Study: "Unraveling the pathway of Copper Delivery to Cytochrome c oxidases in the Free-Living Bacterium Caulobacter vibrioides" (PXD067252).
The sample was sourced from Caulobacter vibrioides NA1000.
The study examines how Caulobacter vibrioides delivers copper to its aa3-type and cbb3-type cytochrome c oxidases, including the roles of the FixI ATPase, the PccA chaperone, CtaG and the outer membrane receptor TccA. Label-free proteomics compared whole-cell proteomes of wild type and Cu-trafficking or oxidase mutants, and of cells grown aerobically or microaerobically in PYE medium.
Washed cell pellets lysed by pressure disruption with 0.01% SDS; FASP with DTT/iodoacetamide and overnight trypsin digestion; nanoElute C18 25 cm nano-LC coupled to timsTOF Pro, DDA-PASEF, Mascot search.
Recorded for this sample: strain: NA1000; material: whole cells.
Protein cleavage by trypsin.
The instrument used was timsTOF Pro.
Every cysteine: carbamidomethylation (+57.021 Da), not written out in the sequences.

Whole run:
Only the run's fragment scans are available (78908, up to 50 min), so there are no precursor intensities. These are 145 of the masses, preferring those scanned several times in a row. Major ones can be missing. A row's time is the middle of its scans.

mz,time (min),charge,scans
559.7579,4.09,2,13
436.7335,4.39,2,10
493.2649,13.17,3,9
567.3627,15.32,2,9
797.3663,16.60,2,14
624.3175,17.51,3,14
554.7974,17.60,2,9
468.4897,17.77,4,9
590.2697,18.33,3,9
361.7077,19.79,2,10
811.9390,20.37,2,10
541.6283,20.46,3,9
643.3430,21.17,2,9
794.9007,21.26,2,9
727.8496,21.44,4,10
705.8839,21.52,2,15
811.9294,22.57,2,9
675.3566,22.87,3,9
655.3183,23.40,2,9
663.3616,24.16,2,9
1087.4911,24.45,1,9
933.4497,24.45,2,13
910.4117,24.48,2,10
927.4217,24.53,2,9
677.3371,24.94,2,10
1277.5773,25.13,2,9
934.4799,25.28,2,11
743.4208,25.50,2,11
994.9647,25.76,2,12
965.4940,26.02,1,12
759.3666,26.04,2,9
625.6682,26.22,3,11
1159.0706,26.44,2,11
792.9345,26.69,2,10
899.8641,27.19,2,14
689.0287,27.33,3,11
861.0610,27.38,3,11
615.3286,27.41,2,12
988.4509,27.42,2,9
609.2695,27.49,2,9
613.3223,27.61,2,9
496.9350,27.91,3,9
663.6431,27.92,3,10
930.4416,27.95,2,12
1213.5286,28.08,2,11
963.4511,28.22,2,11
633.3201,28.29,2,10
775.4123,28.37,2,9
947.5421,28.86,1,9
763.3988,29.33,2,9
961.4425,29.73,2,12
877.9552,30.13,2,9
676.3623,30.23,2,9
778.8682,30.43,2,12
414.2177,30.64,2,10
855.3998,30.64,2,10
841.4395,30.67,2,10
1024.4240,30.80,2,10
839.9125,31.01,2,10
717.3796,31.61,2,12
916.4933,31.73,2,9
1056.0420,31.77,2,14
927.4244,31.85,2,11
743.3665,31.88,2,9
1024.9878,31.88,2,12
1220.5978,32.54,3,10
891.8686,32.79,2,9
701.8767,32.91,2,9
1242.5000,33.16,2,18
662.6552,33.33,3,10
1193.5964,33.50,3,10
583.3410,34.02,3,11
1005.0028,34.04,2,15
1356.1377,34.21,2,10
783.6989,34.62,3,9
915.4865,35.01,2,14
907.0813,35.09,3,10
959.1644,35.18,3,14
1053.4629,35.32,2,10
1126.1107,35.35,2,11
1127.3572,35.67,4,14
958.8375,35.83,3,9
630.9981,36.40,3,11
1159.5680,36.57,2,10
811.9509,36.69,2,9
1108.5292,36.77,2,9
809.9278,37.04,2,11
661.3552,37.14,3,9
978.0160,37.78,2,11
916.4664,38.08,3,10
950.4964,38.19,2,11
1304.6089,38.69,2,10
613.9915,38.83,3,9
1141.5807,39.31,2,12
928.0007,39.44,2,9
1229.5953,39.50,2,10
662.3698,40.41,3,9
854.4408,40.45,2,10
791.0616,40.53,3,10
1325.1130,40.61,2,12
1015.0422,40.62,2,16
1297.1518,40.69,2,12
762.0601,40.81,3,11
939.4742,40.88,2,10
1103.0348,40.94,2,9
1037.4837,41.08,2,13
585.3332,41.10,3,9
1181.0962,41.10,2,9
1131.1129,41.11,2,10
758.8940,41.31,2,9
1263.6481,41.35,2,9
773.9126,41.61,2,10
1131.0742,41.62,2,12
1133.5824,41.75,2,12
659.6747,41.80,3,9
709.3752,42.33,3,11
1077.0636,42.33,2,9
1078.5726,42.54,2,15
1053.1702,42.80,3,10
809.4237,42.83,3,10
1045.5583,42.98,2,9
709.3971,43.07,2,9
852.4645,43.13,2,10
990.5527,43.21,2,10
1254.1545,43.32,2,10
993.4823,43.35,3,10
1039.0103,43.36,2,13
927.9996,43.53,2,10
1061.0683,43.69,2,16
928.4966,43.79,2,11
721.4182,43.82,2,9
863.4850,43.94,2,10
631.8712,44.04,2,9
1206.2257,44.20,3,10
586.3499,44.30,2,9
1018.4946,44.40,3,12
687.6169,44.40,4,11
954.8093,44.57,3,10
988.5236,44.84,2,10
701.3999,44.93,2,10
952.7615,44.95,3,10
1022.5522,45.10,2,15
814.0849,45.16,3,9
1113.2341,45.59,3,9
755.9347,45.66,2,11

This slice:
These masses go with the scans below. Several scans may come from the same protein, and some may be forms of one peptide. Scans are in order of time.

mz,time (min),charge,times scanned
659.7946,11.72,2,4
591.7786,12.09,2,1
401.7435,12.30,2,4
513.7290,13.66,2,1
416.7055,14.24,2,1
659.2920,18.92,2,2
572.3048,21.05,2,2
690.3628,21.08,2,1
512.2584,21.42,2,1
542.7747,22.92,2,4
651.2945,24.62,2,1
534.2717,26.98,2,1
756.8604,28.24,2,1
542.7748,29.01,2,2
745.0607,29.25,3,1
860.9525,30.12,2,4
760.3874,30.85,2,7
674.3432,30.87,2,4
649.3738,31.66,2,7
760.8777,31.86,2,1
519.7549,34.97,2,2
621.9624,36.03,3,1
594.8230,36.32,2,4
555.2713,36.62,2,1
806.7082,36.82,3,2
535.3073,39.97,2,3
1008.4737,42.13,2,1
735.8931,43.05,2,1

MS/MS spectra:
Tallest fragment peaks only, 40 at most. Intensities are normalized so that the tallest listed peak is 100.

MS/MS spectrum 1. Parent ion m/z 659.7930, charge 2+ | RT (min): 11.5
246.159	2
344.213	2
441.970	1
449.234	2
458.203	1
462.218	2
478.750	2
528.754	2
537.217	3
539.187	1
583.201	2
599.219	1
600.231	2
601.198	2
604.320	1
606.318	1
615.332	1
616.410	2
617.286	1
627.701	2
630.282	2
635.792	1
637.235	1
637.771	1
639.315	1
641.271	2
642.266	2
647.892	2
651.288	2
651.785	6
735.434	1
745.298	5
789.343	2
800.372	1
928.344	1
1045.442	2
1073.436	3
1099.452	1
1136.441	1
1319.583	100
Assignments: 246.159 is y(2) +AR, 478.750 is y(8)^2, 745.298 is b(6), 1073.436 is b(9) +AQE, 537.217 is b(9)^2, 599.219 is b(5)-NH3, 1045.442 is a(9), 651.288 is prec-NH3^2
ID: CSDRPEAQEAR
Est. probability: 90%
Source protein: NAD kinase (nadK, P58056)

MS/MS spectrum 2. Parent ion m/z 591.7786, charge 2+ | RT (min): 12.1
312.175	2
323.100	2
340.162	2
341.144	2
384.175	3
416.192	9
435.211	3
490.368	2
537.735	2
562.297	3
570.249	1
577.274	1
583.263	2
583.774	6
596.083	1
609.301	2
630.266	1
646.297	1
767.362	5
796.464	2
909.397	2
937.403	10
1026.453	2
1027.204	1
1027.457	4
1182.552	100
Assignments: 609.301 is y(5), 1026.453 is y(10), 416.192 is b(4), 937.403 is b(9), 583.263 is prec-NH3^2, 1182.552 is prec
ID: RGSDSAAYEAR
Est. probability: 90%
Source protein: Protein ApaG (apaG, Q9A655)

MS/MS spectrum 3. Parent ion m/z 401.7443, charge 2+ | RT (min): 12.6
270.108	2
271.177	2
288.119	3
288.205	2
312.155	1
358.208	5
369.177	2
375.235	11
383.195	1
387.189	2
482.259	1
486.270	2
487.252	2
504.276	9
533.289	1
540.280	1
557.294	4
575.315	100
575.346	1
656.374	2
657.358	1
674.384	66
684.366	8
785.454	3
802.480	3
Assignments: 288.205 is y(2) +IR, 375.235 is y(3) +S, 504.276 is y(4) +E, 575.315 is y(5) +A, 674.384 is y(6) +V, 271.177 is y(2)-NH3, 358.208 is y(3)-NH3, 486.270 is y(4)-H2O, 487.252 is y(4)-NH3, 656.374 is y(6)-H2O, 657.358 is y(6)-NH3, 802.480 is prec, 270.108 is internal AES-H2O, 288.119 is internal AES, 387.189 is internal VAES
ID: KVAESIR
Est. probability: 99%
Source protein: Transcription termination/antitermination protein NusG (nusG, A0A0H3CCY8)

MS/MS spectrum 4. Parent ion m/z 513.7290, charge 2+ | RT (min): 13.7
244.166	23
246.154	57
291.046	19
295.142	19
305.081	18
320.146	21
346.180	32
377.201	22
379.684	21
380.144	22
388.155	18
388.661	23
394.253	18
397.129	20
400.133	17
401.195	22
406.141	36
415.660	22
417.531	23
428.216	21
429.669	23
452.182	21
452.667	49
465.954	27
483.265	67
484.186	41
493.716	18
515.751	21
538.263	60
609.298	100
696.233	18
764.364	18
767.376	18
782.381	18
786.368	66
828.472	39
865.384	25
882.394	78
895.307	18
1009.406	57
Assignments: 246.154 is y(2) +AR, 538.263 is y(4) +YE, 609.298 is y(5) +A, 767.376 is y(7) +SA, 882.394 is y(8) +D, 865.384 is y(8)-NH3
ID: GSDSAAYEAR
Est. probability: 99%
Source protein: Protein ApaG (apaG, Q9A655)

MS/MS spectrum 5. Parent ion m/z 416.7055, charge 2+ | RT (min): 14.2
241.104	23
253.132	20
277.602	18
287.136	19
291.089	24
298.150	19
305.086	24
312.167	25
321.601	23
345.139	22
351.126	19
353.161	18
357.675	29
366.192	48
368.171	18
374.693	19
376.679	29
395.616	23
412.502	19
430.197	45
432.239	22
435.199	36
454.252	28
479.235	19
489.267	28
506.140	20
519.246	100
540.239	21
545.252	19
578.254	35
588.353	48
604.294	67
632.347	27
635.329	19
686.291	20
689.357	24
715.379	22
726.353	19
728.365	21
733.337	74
Assignments: 432.239 is y(4), 489.267 is y(5) +G, 604.294 is y(6) +D, 733.337 is y(7) +E, 686.291 is b(7)
ID: VEDGDGLK
Est. probability: 99%
Source protein: Beta-glucosidase (CCNA_01832, A0A0H3C8A9)

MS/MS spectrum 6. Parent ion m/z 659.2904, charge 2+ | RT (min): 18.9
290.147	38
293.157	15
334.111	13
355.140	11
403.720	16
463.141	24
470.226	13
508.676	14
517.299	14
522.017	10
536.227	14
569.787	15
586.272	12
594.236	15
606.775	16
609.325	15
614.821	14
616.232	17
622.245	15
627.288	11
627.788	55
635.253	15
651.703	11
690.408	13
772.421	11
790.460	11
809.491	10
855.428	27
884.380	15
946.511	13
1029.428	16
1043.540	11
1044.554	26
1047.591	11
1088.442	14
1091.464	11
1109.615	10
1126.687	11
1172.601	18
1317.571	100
Assignments: 290.147 is y(2) +DR, 855.428 is y(7), 334.111 is b(3) +DAM(+15.99), 463.141 is b(4) +E, 627.288 is prec-CH4SO^2, 1317.571 is prec
ID: DAM(+15.99)EVHISEDR
Est. probability: 90%
Source protein: NAD kinase (nadK, P58056)

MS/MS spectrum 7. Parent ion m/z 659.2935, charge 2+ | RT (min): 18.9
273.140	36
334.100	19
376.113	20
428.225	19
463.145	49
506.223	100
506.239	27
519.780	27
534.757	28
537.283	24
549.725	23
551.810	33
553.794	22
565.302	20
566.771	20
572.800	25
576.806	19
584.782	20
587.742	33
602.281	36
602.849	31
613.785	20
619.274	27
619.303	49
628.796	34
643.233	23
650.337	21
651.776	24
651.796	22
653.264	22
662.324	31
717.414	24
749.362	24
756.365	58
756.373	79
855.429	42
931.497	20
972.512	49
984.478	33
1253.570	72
Assignments: 506.223 is y(4), 619.303 is y(5) +I, 756.365 is y(6) +H, 855.429 is y(7) +V, 428.225 is y(7)^2, 984.478 is y(8) +E, 463.145 is b(4), 602.281 is y(5)-NH3
ID: DAM(+15.99)EVHISEDR
Est. probability: 99%
Source protein: NAD kinase (nadK, P58056)

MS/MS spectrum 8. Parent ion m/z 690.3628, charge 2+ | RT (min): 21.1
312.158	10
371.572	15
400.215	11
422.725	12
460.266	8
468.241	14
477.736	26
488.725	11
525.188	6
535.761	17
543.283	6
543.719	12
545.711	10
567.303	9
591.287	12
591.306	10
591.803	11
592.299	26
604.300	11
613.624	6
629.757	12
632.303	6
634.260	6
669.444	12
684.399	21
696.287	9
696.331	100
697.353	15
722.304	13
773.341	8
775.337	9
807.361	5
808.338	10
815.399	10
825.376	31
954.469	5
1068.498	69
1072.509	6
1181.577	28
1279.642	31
Assignments: 696.331 is y(6), 825.376 is y(7) +E, 1068.498 is y(9) +DK, 1181.577 is y(10) +L, 591.287 is y(10)^2, 684.399 is b(6), 807.361 is y(7)-H2O, 808.338 is y(7)-NH3, 468.241 is y(8)-H2O^2
ID: VVLDKEGYETAR
Est. probability: 90%
Source protein: Endo-1,4-beta-xylanase (CCNA_02398, A0A0H3CBZ5)

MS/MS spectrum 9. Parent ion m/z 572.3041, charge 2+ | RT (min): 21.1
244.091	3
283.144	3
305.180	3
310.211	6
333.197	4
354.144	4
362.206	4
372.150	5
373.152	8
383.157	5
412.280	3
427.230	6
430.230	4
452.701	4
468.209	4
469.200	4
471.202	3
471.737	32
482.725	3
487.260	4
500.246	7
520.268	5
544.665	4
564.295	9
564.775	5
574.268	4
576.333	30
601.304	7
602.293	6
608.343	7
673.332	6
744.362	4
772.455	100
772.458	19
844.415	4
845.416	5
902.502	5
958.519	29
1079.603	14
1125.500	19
Assignments: 305.180 is y(3) +SAK, 362.206 is y(4) +G, 576.333 is y(6) +LT, 772.455 is y(8) +PV, 958.519 is y(10) +GE, 372.150 is b(4), 469.200 is b(5) +P, 354.144 is b(4)-H2O, 310.211 is internal PVL
ID: NAGEPVLTGSAK
Est. probability: 99%
Source protein: Beta-glucosidase (CCNA_01832, A0A0H3C8A9)

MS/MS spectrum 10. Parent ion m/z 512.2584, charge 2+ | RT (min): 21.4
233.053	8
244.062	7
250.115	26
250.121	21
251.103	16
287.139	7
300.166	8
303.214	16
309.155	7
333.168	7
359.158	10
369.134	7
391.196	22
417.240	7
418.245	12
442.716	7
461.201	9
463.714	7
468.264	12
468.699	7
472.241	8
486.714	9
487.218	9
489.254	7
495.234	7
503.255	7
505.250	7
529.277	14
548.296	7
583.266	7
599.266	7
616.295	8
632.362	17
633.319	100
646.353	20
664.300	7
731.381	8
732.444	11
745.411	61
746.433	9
Assignments: 417.240 is y(4), 633.319 is y(6) +SE, 391.196 is b(3) +NYL, 616.295 is y(6)-NH3, 461.201 is b(4)-NH3, 250.121 is a(2), 503.255 is prec-H2O^2, 359.158 is internal SEAA
ID: NYLSEAAQK
Est. probability: 85%
Runners-up: other (confidence 15%)
Source protein: Two-component response regulator (CCNA_01208, A0A0H3C6S3)

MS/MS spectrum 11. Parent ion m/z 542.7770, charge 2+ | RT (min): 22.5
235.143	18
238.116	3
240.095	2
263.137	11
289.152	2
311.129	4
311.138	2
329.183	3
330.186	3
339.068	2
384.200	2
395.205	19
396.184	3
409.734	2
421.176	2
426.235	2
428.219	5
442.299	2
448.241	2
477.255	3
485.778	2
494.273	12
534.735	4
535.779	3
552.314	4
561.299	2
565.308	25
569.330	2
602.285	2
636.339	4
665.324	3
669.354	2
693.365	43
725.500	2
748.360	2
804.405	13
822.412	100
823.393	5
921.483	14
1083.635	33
Assignments: 395.205 is y(3) +GYR, 494.273 is y(4) +V, 565.308 is y(5) +A, 636.339 is y(6) +A, 693.365 is y(7) +G, 822.412 is y(8) +E, 921.483 is y(9) +V, 263.137 is b(2) +YV, 477.255 is y(4)-NH3, 804.405 is y(8)-H2O, 235.143 is a(2)
ID: YVEGAAVGYR
Est. probability: 99%
Source protein: Beta-glucosidase (CCNA_01832, A0A0H3C8A9)

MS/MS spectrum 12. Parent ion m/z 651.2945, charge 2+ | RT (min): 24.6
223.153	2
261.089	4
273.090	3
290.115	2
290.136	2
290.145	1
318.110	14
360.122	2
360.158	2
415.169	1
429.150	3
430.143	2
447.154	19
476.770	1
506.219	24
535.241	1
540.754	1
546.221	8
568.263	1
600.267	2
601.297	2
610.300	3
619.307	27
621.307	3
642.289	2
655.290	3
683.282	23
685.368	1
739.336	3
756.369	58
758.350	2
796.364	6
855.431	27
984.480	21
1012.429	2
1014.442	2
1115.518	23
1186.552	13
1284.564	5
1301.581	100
Compared with scan 6, the neutral mass is about 15.99 Da lighter. Recurring here: scan 6's y(2) and y(7). Moved by the same mass: that scan's b(3) to 318.110, b(4) to 447.154.
Assignments: 290.145 is y(2) +DR, 506.219 is y(4) +SE, 619.307 is y(5) +I, 756.369 is y(6) +H, 855.431 is y(7) +V, 984.480 is y(8) +E, 1115.518 is y(9) +M, 1186.552 is y(10) +A, 318.110 is b(3) +DAM, 447.154 is b(4) +E, 546.221 is b(5) +V, 683.282 is b(6) +H, 796.364 is b(7) +I, 1012.429 is b(9) +SE, 601.297 is y(5)-H2O, 739.336 is y(6)-NH3, 429.150 is b(4)-H2O, 290.115 is a(3), 655.290 is a(6), 642.289 is prec-H2O^2, 1301.581 is prec, 261.089 is internal ME, 360.158 is internal MEV
ID: DAMEVHISEDR
Est. probability: 99%
Source protein: NAD kinase (nadK, P58056)

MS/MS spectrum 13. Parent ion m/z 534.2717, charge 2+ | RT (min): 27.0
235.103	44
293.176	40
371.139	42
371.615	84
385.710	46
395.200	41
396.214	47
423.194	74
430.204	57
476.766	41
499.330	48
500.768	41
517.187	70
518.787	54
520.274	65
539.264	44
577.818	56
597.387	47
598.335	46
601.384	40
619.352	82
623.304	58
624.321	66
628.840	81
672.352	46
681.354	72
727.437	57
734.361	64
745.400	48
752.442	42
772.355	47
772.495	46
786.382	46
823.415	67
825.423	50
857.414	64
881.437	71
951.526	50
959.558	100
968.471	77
Assignments: 520.274 is y(5), 619.352 is y(6) +V, 734.361 is y(7) +D, 881.437 is y(8) +F, 968.471 is y(9) +S
ID: VSFDVTNTGK
Est. probability: 99%
Source protein: Beta-glucosidase (CCNA_01832, A0A0H3C8A9)

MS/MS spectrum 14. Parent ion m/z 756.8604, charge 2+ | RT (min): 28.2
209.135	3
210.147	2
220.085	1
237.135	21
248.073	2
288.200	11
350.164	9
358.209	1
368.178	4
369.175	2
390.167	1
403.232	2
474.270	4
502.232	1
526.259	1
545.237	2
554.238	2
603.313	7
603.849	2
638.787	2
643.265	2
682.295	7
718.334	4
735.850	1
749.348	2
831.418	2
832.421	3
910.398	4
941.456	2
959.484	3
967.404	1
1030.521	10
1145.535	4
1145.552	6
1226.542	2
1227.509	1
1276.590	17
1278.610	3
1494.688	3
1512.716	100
Assignments: 288.200 is y(2) +LR, 403.232 is y(3) +D, 474.270 is y(4) +A, 603.313 is y(5) +E, 718.334 is y(6) +D, 831.418 is y(7) +I, 959.484 is y(8) +Q, 1030.521 is y(9) +A, 1145.535 is y(10) +D, 1276.590 is y(11) +M, 638.787 is y(11)^2, 237.135 is b(2) +HV, 368.178 is b(3) +M, 554.238 is b(5) +DA, 682.295 is b(6) +Q, 910.398 is b(8) +ID, 941.456 is y(8)-H2O, 350.164 is b(3)-H2O, 1512.716 is prec
ID: HVMDAQIDEADLR
Est. probability: 99%
Source protein: Beta-glucosidase (CCNA_01832, A0A0H3C8A9)

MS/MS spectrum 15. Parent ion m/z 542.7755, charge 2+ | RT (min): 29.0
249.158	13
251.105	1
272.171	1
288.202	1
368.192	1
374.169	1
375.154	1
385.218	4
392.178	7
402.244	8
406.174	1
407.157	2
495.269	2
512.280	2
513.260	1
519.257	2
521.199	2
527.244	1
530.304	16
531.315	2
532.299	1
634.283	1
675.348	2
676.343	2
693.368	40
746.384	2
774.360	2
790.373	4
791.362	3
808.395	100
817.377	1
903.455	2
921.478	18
Assignments: 693.368 is y(7), 921.478 is y(9) +VE, 392.178 is b(3) +YVE, 676.343 is y(7)-NH3, 903.455 is y(9)-H2O, 374.169 is b(3)-H2O
ID: YVEGAAVGYR
Est. probability: 60%
Runners-up: other (confidence 40%)
Source protein: Beta-glucosidase (CCNA_01832, A0A0H3C8A9), if the peptide is right

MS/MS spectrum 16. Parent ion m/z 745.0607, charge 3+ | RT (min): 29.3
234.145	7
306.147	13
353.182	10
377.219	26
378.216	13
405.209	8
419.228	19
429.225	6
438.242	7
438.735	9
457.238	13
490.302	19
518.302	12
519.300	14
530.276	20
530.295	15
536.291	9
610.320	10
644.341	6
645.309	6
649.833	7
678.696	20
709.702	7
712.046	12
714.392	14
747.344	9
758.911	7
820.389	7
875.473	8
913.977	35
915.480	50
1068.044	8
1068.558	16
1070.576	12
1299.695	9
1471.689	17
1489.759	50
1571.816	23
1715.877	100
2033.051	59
Assignments: 875.473 is y(7), 536.291 is y(9)^2 +PV, 1299.695 is y(11) +PM, 714.392 is y(12)^2 +K, 1571.816 is y(14) +GS, 1715.877 is y(16) +GS, 2033.051 is y(19) +GFL, 405.209 is b(4), 518.302 is b(5) +L, 429.225 is y(7)-H2O^2, 644.341 is b(7)-H2O, 377.219 is a(4), 490.302 is a(5), 306.147 is internal TGF, 419.228 is internal TGFL
ID: VTGFLGSGSKPMPVSEKEVQR
Est. probability: 90%
Source protein: Transcription termination/antitermination protein NusG (nusG, A0A0H3CCY8)

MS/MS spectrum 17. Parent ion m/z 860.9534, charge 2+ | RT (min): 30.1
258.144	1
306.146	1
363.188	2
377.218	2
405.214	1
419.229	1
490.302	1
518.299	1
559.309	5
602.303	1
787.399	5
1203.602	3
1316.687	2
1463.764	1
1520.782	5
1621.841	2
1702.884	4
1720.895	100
Against scan 16, the neutral mass is about 512.27 Da lighter. Shared peaks include scan 16's b(4) and b(5). Shifted by that mass: that scan's y(16) to 1203.602 (y(12) here), y(19) to 1520.782 (y(15) here).
Assignments: 363.188 is y(3) +SEK, 559.309 is y(5) +PV, 787.399 is y(7) +PM, 1203.602 is y(12), 602.303 is y(12)^2, 1316.687 is y(13) +L, 1463.764 is y(14) +F, 1520.782 is y(15) +G, 1621.841 is y(16) +T, 258.144 is b(3) +VTG, 405.214 is b(4) +F, 518.299 is b(5) +L, 377.218 is a(4), 490.302 is a(5), 1720.895 is prec, 306.146 is internal TGF, 419.229 is internal TGFL
ID: VTGFLGSGSKPMPVSEK
Est. probability: 99%
Source protein: Transcription termination/antitermination protein NusG (nusG, A0A0H3CCY8)

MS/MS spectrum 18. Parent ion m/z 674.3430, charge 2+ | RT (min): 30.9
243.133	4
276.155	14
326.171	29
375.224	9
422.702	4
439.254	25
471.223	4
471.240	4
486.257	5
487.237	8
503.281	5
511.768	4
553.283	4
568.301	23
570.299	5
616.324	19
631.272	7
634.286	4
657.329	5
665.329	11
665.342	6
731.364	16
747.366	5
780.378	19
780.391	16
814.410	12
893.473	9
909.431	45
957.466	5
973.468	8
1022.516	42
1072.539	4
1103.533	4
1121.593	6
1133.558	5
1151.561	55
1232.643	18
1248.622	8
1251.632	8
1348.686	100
Assignments: 276.155 is y(2) +EK, 375.224 is y(3) +V, 503.281 is y(4) +Q, 780.391 is y(6) +YN, 909.431 is y(7) +E, 1022.516 is y(8) +L, 511.768 is y(8)^2, 1151.561 is y(9) +E, 326.171 is b(3) +PVE, 439.254 is b(4) +L, 568.301 is b(5) +E, 731.364 is b(6) +Y, 973.468 is b(8) +NQ, 1072.539 is b(9) +V, 486.257 is y(4)-NH3, 1133.558 is y(9)-H2O, 665.342 is prec-H2O^2, 243.133 is internal EL, 471.223 is internal NQVE
ID: PVELEYNQVEK
Est. probability: 99%
Source protein: Transcription termination/antitermination protein NusG (nusG, A0A0H3CCY8)

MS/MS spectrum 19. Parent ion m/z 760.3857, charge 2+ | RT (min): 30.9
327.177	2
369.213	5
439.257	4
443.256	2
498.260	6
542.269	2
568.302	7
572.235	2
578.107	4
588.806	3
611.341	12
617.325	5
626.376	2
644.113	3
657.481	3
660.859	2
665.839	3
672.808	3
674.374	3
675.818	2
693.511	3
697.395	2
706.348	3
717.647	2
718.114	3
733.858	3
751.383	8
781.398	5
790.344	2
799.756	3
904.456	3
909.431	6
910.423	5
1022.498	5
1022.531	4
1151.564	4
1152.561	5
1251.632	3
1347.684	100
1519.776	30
Against scan 18, the neutral mass is about 172.09 Da heavier. The peaks in common include scan 18's y(7), y(8) and y(9). Moved by the same mass: that scan's b(3) to 498.260 (b(5) here), b(4) to 611.341 (b(6) here).
Assignments: 617.325 is y(5), 909.431 is y(7) +EY, 1022.531 is y(8) +L, 1151.564 is y(9) +E, 1347.684 is y(11) +PV, 369.213 is b(4), 498.260 is b(5) +E, 611.341 is b(6) +L, 665.839 is y(11)-NH3^2, 751.383 is prec-H2O^2, 1519.776 is prec, 439.257 is internal PVEL, 568.302 is internal PVELE, 1152.561 is y(9) 13C
ID: ATPVELEYNQVEK
Est. probability: 90%
Source protein: Transcription termination/antitermination protein NusG (nusG, A0A0H3CCY8)

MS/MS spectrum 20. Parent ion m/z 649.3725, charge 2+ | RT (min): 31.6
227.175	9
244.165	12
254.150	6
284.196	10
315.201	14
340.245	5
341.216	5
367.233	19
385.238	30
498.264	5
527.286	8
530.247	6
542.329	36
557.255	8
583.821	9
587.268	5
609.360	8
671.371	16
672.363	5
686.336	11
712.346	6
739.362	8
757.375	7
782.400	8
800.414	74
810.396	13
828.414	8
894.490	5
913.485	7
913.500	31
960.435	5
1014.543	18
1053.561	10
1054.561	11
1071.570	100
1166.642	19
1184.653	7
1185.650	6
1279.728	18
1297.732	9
Assignments: 244.165 is y(2) +PK, 315.201 is y(3) +A, 542.329 is y(6) +GVA, 671.371 is y(7) +E, 800.414 is y(8) +E, 913.500 is y(9) +I, 1014.543 is y(10) +T, 1071.570 is y(11) +G, 1184.653 is y(12) +I, 227.175 is b(2) +II, 284.196 is b(3) +G, 782.400 is y(8)-H2O, 1053.561 is y(11)-H2O, 527.286 is y(11)-H2O^2, 1166.642 is y(12)-H2O, 583.821 is y(12)-H2O^2, 367.233 is b(4)-H2O, 609.360 is b(6)-H2O, 894.490 is b(9)-H2O, 1297.732 is prec, 1054.561 is y(11)-H2O 13C, 1185.650 is y(12) 13C
ID: IIGTIEEGVAAPK
Est. probability: 99%
Source protein: Transcription termination/antitermination protein NusG (nusG, A0A0H3CCY8)

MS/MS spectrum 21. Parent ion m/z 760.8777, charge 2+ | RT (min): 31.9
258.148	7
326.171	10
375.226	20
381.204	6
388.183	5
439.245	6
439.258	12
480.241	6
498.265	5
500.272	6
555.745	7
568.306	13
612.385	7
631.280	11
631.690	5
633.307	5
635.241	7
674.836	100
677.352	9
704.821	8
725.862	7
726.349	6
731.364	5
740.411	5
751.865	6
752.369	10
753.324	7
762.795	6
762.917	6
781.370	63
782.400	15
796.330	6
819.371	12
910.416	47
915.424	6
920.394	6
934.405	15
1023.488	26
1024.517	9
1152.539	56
Relative to scan 19, the neutral mass is about 0.98 Da heavier. Shared peaks include scan 19's b(5). Moved by the same mass: that scan's y(7) to 910.416, y(9) to 1152.539.
Assignments: 375.226 is y(3) +VEK, 781.370 is y(6) +YNQ(+0.98), 910.416 is y(7) +E, 1023.488 is y(8) +L, 1152.539 is y(9) +E, 674.836 is y(11)^2 +PV, 498.265 is b(5), 258.148 is y(2)-H2O, 480.241 is b(5)-H2O, 751.865 is prec-H2O^2, 752.369 is prec-NH3^2, 326.171 is internal PVE, 439.258 is internal PVEL, 731.364 is internal PVELEY
ID: ATPVELEYNQ(+0.98)VEK
Est. probability: 50%
Runners-up: ATPVELEYN(+0.98)QVEK (confidence 45%)
Source protein: Transcription termination/antitermination protein NusG (nusG, A0A0H3CCY8)

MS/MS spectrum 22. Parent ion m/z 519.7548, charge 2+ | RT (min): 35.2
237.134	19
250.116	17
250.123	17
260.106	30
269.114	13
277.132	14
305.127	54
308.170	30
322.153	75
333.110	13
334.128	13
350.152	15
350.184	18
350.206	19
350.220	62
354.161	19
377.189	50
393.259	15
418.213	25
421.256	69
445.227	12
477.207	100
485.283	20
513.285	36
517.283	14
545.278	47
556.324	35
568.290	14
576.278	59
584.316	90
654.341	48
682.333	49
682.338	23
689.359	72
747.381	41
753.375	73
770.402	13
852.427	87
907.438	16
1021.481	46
Assignments: 269.114 is y(2) +YS, 477.207 is y(4) +HA, 576.278 is y(5) +V, 689.359 is y(6) +I, 852.427 is y(7) +Y, 350.152 is b(2) +WY, 350.184 is b(5)^2 +IVH, 770.402 is b(6) +A, 445.227 is b(3)-H2O, 322.153 is a(2), 308.170 is internal VHA, 350.220 is internal IVH, 421.256 is internal IVHA, 513.285 is internal YIVH
ID: WYIVHAYS
Est. probability: 99%
Source protein: Transcription termination/antitermination protein NusG (nusG, A0A0H3CCY8)

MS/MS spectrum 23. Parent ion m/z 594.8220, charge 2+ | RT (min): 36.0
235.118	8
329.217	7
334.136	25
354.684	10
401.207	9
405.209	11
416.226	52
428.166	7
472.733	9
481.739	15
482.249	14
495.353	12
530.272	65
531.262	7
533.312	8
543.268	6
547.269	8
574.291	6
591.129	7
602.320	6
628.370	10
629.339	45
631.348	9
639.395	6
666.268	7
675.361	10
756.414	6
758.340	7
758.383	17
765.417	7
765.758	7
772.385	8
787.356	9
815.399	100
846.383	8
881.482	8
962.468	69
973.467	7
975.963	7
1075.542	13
Assignments: 416.226 is y(4), 530.272 is y(5) +N, 629.339 is y(6) +V, 758.383 is y(7) +E, 815.399 is y(8) +G, 962.468 is y(9) +F, 481.739 is y(9)^2, 1075.542 is y(10) +L, 472.733 is y(9)-H2O^2
ID: LLFGEVNPSGR
Est. probability: 99%
Source protein: Beta-glucosidase (CCNA_01832, A0A0H3C8A9)

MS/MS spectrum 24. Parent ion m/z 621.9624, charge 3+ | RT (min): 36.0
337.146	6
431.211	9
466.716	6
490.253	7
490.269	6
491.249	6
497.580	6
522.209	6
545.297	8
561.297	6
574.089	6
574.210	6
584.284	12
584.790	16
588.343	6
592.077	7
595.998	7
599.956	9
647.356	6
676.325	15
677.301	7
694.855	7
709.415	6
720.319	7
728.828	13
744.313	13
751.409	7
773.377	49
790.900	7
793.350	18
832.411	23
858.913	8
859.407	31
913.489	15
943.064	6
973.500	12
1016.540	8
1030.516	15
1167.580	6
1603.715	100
Assignments: 490.269 is y(4), 561.297 is y(5) +A, 676.325 is y(6) +D, 773.377 is y(7) +P, 973.500 is y(9) +LS, 1030.516 is y(10) +G, 1167.580 is y(11) +H, 584.284 is y(11)^2, 728.828 is y(13)^2 +CE, 1603.715 is y(14) +F, 858.913 is y(15)^2 +L, 720.319 is y(13)-NH3^2, 793.350 is y(14)-H2O^2, 574.210 is internal FCEH, 584.790 is y(11)^2 13C
ID: FLFCEHGLSPDAEVSR
Est. probability: 99%
Source protein: S-adenosylmethionine-dependent methyltransferase (CCNA_03595, A0A0H3CFD5)

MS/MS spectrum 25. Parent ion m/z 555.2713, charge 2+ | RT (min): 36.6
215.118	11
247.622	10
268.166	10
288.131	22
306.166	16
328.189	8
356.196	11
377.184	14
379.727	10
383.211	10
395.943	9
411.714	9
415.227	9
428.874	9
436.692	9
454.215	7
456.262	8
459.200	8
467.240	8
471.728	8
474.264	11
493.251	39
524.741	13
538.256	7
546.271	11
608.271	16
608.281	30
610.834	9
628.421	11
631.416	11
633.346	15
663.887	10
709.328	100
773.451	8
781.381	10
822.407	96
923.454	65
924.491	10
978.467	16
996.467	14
Assignments: 493.251 is y(4), 608.281 is y(5) +D, 709.328 is y(6) +T, 822.407 is y(7) +I, 411.714 is y(7)^2, 923.454 is y(8) +T, 288.131 is b(2) +WT, 383.211 is b(3)-H2O, 546.271 is prec-H2O^2
ID: WTITDGFNR
Est. probability: 99%
Source protein: Protein ApaG (apaG, Q9A655)

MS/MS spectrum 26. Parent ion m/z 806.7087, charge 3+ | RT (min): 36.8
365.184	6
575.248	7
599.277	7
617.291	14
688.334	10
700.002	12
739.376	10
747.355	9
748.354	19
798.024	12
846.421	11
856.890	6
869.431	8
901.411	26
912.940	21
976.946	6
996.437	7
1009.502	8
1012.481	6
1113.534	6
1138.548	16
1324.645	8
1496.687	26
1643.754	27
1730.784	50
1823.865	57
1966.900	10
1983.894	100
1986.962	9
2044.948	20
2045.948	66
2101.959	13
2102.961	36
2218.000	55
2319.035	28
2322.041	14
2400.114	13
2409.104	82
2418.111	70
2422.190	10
Assignments: 747.355 is y(6), 846.421 is y(7) +V, 1009.502 is y(8) +Y, 1138.548 is y(9) +E, 1324.645 is y(11) +SV, 1496.687 is y(13) +N(+0.98)G, 1643.754 is y(14) +F, 1730.784 is y(15) +S, 901.411 is y(16)^2 +A, 2045.948 is y(18) +PF, 2102.961 is y(19) +G, 2218.000 is y(20) +D, 2319.035 is y(21) +T, 617.291 is b(6), 688.334 is b(7) +A, 365.184 is y(6)-H2O^2, 856.890 is y(15)-H2O^2, 599.277 is b(6)-H2O, 2418.111 is prec
ID: VTDGPFASFN(+0.98)GSVEYVDEEKAR
Est. probability: 90%
Source protein: Transcription termination/antitermination protein NusG (nusG, A0A0H3CCY8)

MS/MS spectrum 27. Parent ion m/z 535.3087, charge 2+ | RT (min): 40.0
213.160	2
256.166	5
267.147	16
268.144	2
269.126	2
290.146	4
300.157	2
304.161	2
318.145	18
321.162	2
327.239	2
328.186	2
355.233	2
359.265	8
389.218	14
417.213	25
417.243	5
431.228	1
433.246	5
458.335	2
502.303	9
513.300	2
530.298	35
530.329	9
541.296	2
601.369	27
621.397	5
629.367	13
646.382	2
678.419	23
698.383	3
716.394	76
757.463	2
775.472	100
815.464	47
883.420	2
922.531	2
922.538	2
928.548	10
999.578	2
Assignments: 359.265 is y(3) +LVK, 458.335 is y(4) +V, 621.397 is y(5) +Y, 678.419 is y(6) +G, 775.472 is y(7) +P, 922.538 is y(8) +F, 267.147 is a(2), 318.145 is internal PGY, 417.213 is internal PGYV, 433.246 is internal GYVL, 530.298 is internal PGYVL, 629.367 is internal PGYVLV
ID: FFPGYVLVK
Est. probability: 99%
Source protein: Transcription termination/antitermination protein NusG (nusG, A0A0H3CCY8)
Likely co-fragmented peptide: AALVDALLER, charge 2, m/z 535.81; its peaks: 256.166 is b(3), 304.161 is y(2), 355.233 is b(4), 417.243 is y(3), 530.329 is y(4), 541.296 is b(6), 601.369 is y(5), 716.394 is y(6), 815.464 is y(7), 928.548 is y(8), 999.578 is y(9)

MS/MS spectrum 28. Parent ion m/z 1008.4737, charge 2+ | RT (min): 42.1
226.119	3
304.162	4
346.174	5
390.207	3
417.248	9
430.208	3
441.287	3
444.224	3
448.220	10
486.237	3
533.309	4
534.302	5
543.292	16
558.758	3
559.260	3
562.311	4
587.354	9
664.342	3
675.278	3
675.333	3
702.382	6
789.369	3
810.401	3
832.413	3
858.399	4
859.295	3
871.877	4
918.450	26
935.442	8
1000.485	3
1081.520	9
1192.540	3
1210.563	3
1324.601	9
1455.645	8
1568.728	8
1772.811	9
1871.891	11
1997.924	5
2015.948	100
Assignments: 304.162 is y(2) +ER, 417.248 is y(3) +L, 587.354 is y(5) +GL, 702.382 is y(6) +D, 918.450 is y(8) +SE, 1081.520 is y(9) +Y, 1210.563 is y(10) +E, 1324.601 is y(11) +N, 1455.645 is y(12) +M, 1568.728 is y(13) +L, 858.399 is y(14)^2 +F, 1772.811 is y(15) +G, 1871.891 is y(16) +V, 448.220 is b(5), 935.442 is b(9), 1192.540 is y(10)-H2O, 226.119 is b(3)-H2O, 430.208 is b(5)-H2O, 543.292 is b(6)-H2O, 789.369 is b(8)-NH3, 2015.948 is prec
ID: GSVGFLMNEYSEDGLLER
Est. probability: 99%
Source protein: NAD kinase (nadK, P58056)

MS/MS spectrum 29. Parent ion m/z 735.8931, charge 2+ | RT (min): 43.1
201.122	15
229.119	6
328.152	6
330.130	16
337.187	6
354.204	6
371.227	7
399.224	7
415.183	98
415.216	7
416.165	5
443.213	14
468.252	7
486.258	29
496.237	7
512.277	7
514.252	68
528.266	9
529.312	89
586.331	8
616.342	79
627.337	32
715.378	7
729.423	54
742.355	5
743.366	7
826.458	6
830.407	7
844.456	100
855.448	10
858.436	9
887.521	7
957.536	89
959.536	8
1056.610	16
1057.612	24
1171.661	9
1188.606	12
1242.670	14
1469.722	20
Assignments: 529.312 is y(5), 616.342 is y(6) +S, 729.423 is y(7) +L, 844.456 is y(8) +D, 957.536 is y(9) +L, 1056.610 is y(10) +V, 1242.670 is y(12) +AD, 229.119 is b(2) +DI, 415.183 is b(4) +AD, 514.252 is b(5) +V, 627.337 is b(6) +L, 742.355 is b(7) +D, 855.448 is b(8) +L, 496.237 is b(5)-H2O, 201.122 is a(2), 486.258 is a(5), 399.224 is internal IADV, 443.213 is internal DVLD
ID: DIADVLDLSPGTVR
Est. probability: 99%
Source protein: Two-component response regulator (CCNA_01208, A0A0H3C6S3)

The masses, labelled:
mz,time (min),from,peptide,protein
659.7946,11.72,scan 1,CSDRPEAQEAR,nadK
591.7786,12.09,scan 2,RGSDSAAYEAR,apaG
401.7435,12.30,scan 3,KVAESIR,nusG
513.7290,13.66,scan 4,GSDSAAYEAR,apaG
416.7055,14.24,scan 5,VEDGDGLK,Beta-glucosidase (A0A0H3C8A9)
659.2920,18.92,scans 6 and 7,DAM(+15.99)EVHISEDR,nadK
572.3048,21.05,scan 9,NAGEPVLTGSAK,Beta-glucosidase (A0A0H3C8A9)
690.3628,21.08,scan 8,VVLDKEGYETAR,"Endo-1,4-beta-xylanase (A0A0H3CBZ5)"
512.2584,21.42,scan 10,NYLSEAAQK,Two-component response regulator (A0A0H3C6S3)
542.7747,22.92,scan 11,YVEGAAVGYR,Beta-glucosidase (A0A0H3C8A9)
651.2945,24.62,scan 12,DAMEVHISEDR,nadK
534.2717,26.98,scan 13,VSFDVTNTGK,Beta-glucosidase (A0A0H3C8A9)
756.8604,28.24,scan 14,HVMDAQIDEADLR,Beta-glucosidase (A0A0H3C8A9)
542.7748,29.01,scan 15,YVEGAAVGYR (uncertain),"Beta-glucosidase (A0A0H3C8A9), if the peptide is right"
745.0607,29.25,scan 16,VTGFLGSGSKPMPVSEKEVQR,nusG
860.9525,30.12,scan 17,VTGFLGSGSKPMPVSEK,nusG
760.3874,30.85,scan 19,ATPVELEYNQVEK,nusG
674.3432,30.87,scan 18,PVELEYNQVEK,nusG
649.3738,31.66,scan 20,IIGTIEEGVAAPK,nusG
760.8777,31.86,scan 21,ATPVELEYNQ(+0.98)VEK (site uncertain),nusG
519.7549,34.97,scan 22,WYIVHAYS,nusG
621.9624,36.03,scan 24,FLFCEHGLSPDAEVSR,S-adenosylmethionine-dependent methyltransferase (A0A0H3CFD5)
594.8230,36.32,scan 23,LLFGEVNPSGR,Beta-glucosidase (A0A0H3C8A9)
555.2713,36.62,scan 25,WTITDGFNR,apaG
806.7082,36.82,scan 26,VTDGPFASFN(+0.98)GSVEYVDEEKAR,nusG
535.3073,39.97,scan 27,FFPGYVLVK,nusG
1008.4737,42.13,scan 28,GSVGFLMNEYSEDGLLER,nadK
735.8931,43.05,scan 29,DIADVLDLSPGTVR,Two-component response regulator (A0A0H3C6S3)

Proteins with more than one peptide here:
- Scans 1, 6, 7, 12 and 28: 3 peptides of NAD kinase (nadK, P58056). These scans cover residues 15-25, 72-89 and 225-235 of its 260 residues.
- Scans 2, 4 and 25: 3 peptides of Protein ApaG (apaG, Q9A655). These scans cover residues 5-15 and 62-70 of its 140 residues.
- Scans 3, 16, 17, 18, 19, 20, 21, 22, 26 and 27: 9 peptides of Transcription termination/antitermination protein NusG (nusG, A0A0H3CCY8). These scans cover residues 13-20, 25-31, 68-76, 93-126, 139-160 and 171-183 of its 185 residues.
- Scans 5, 9, 11, 13, 14 and 23: 6 peptides of Beta-glucosidase (CCNA_01832, A0A0H3C8A9). These scans cover residues 224-236, 561-571, 617-626, 655-672 and 743-754 of its 762 residues. Scan 15 may belong here too.
- Scans 10 and 29: 2 peptides of Two-component response regulator (CCNA_01208, A0A0H3C6S3). These scans cover residues 160-182 of its 201 residues.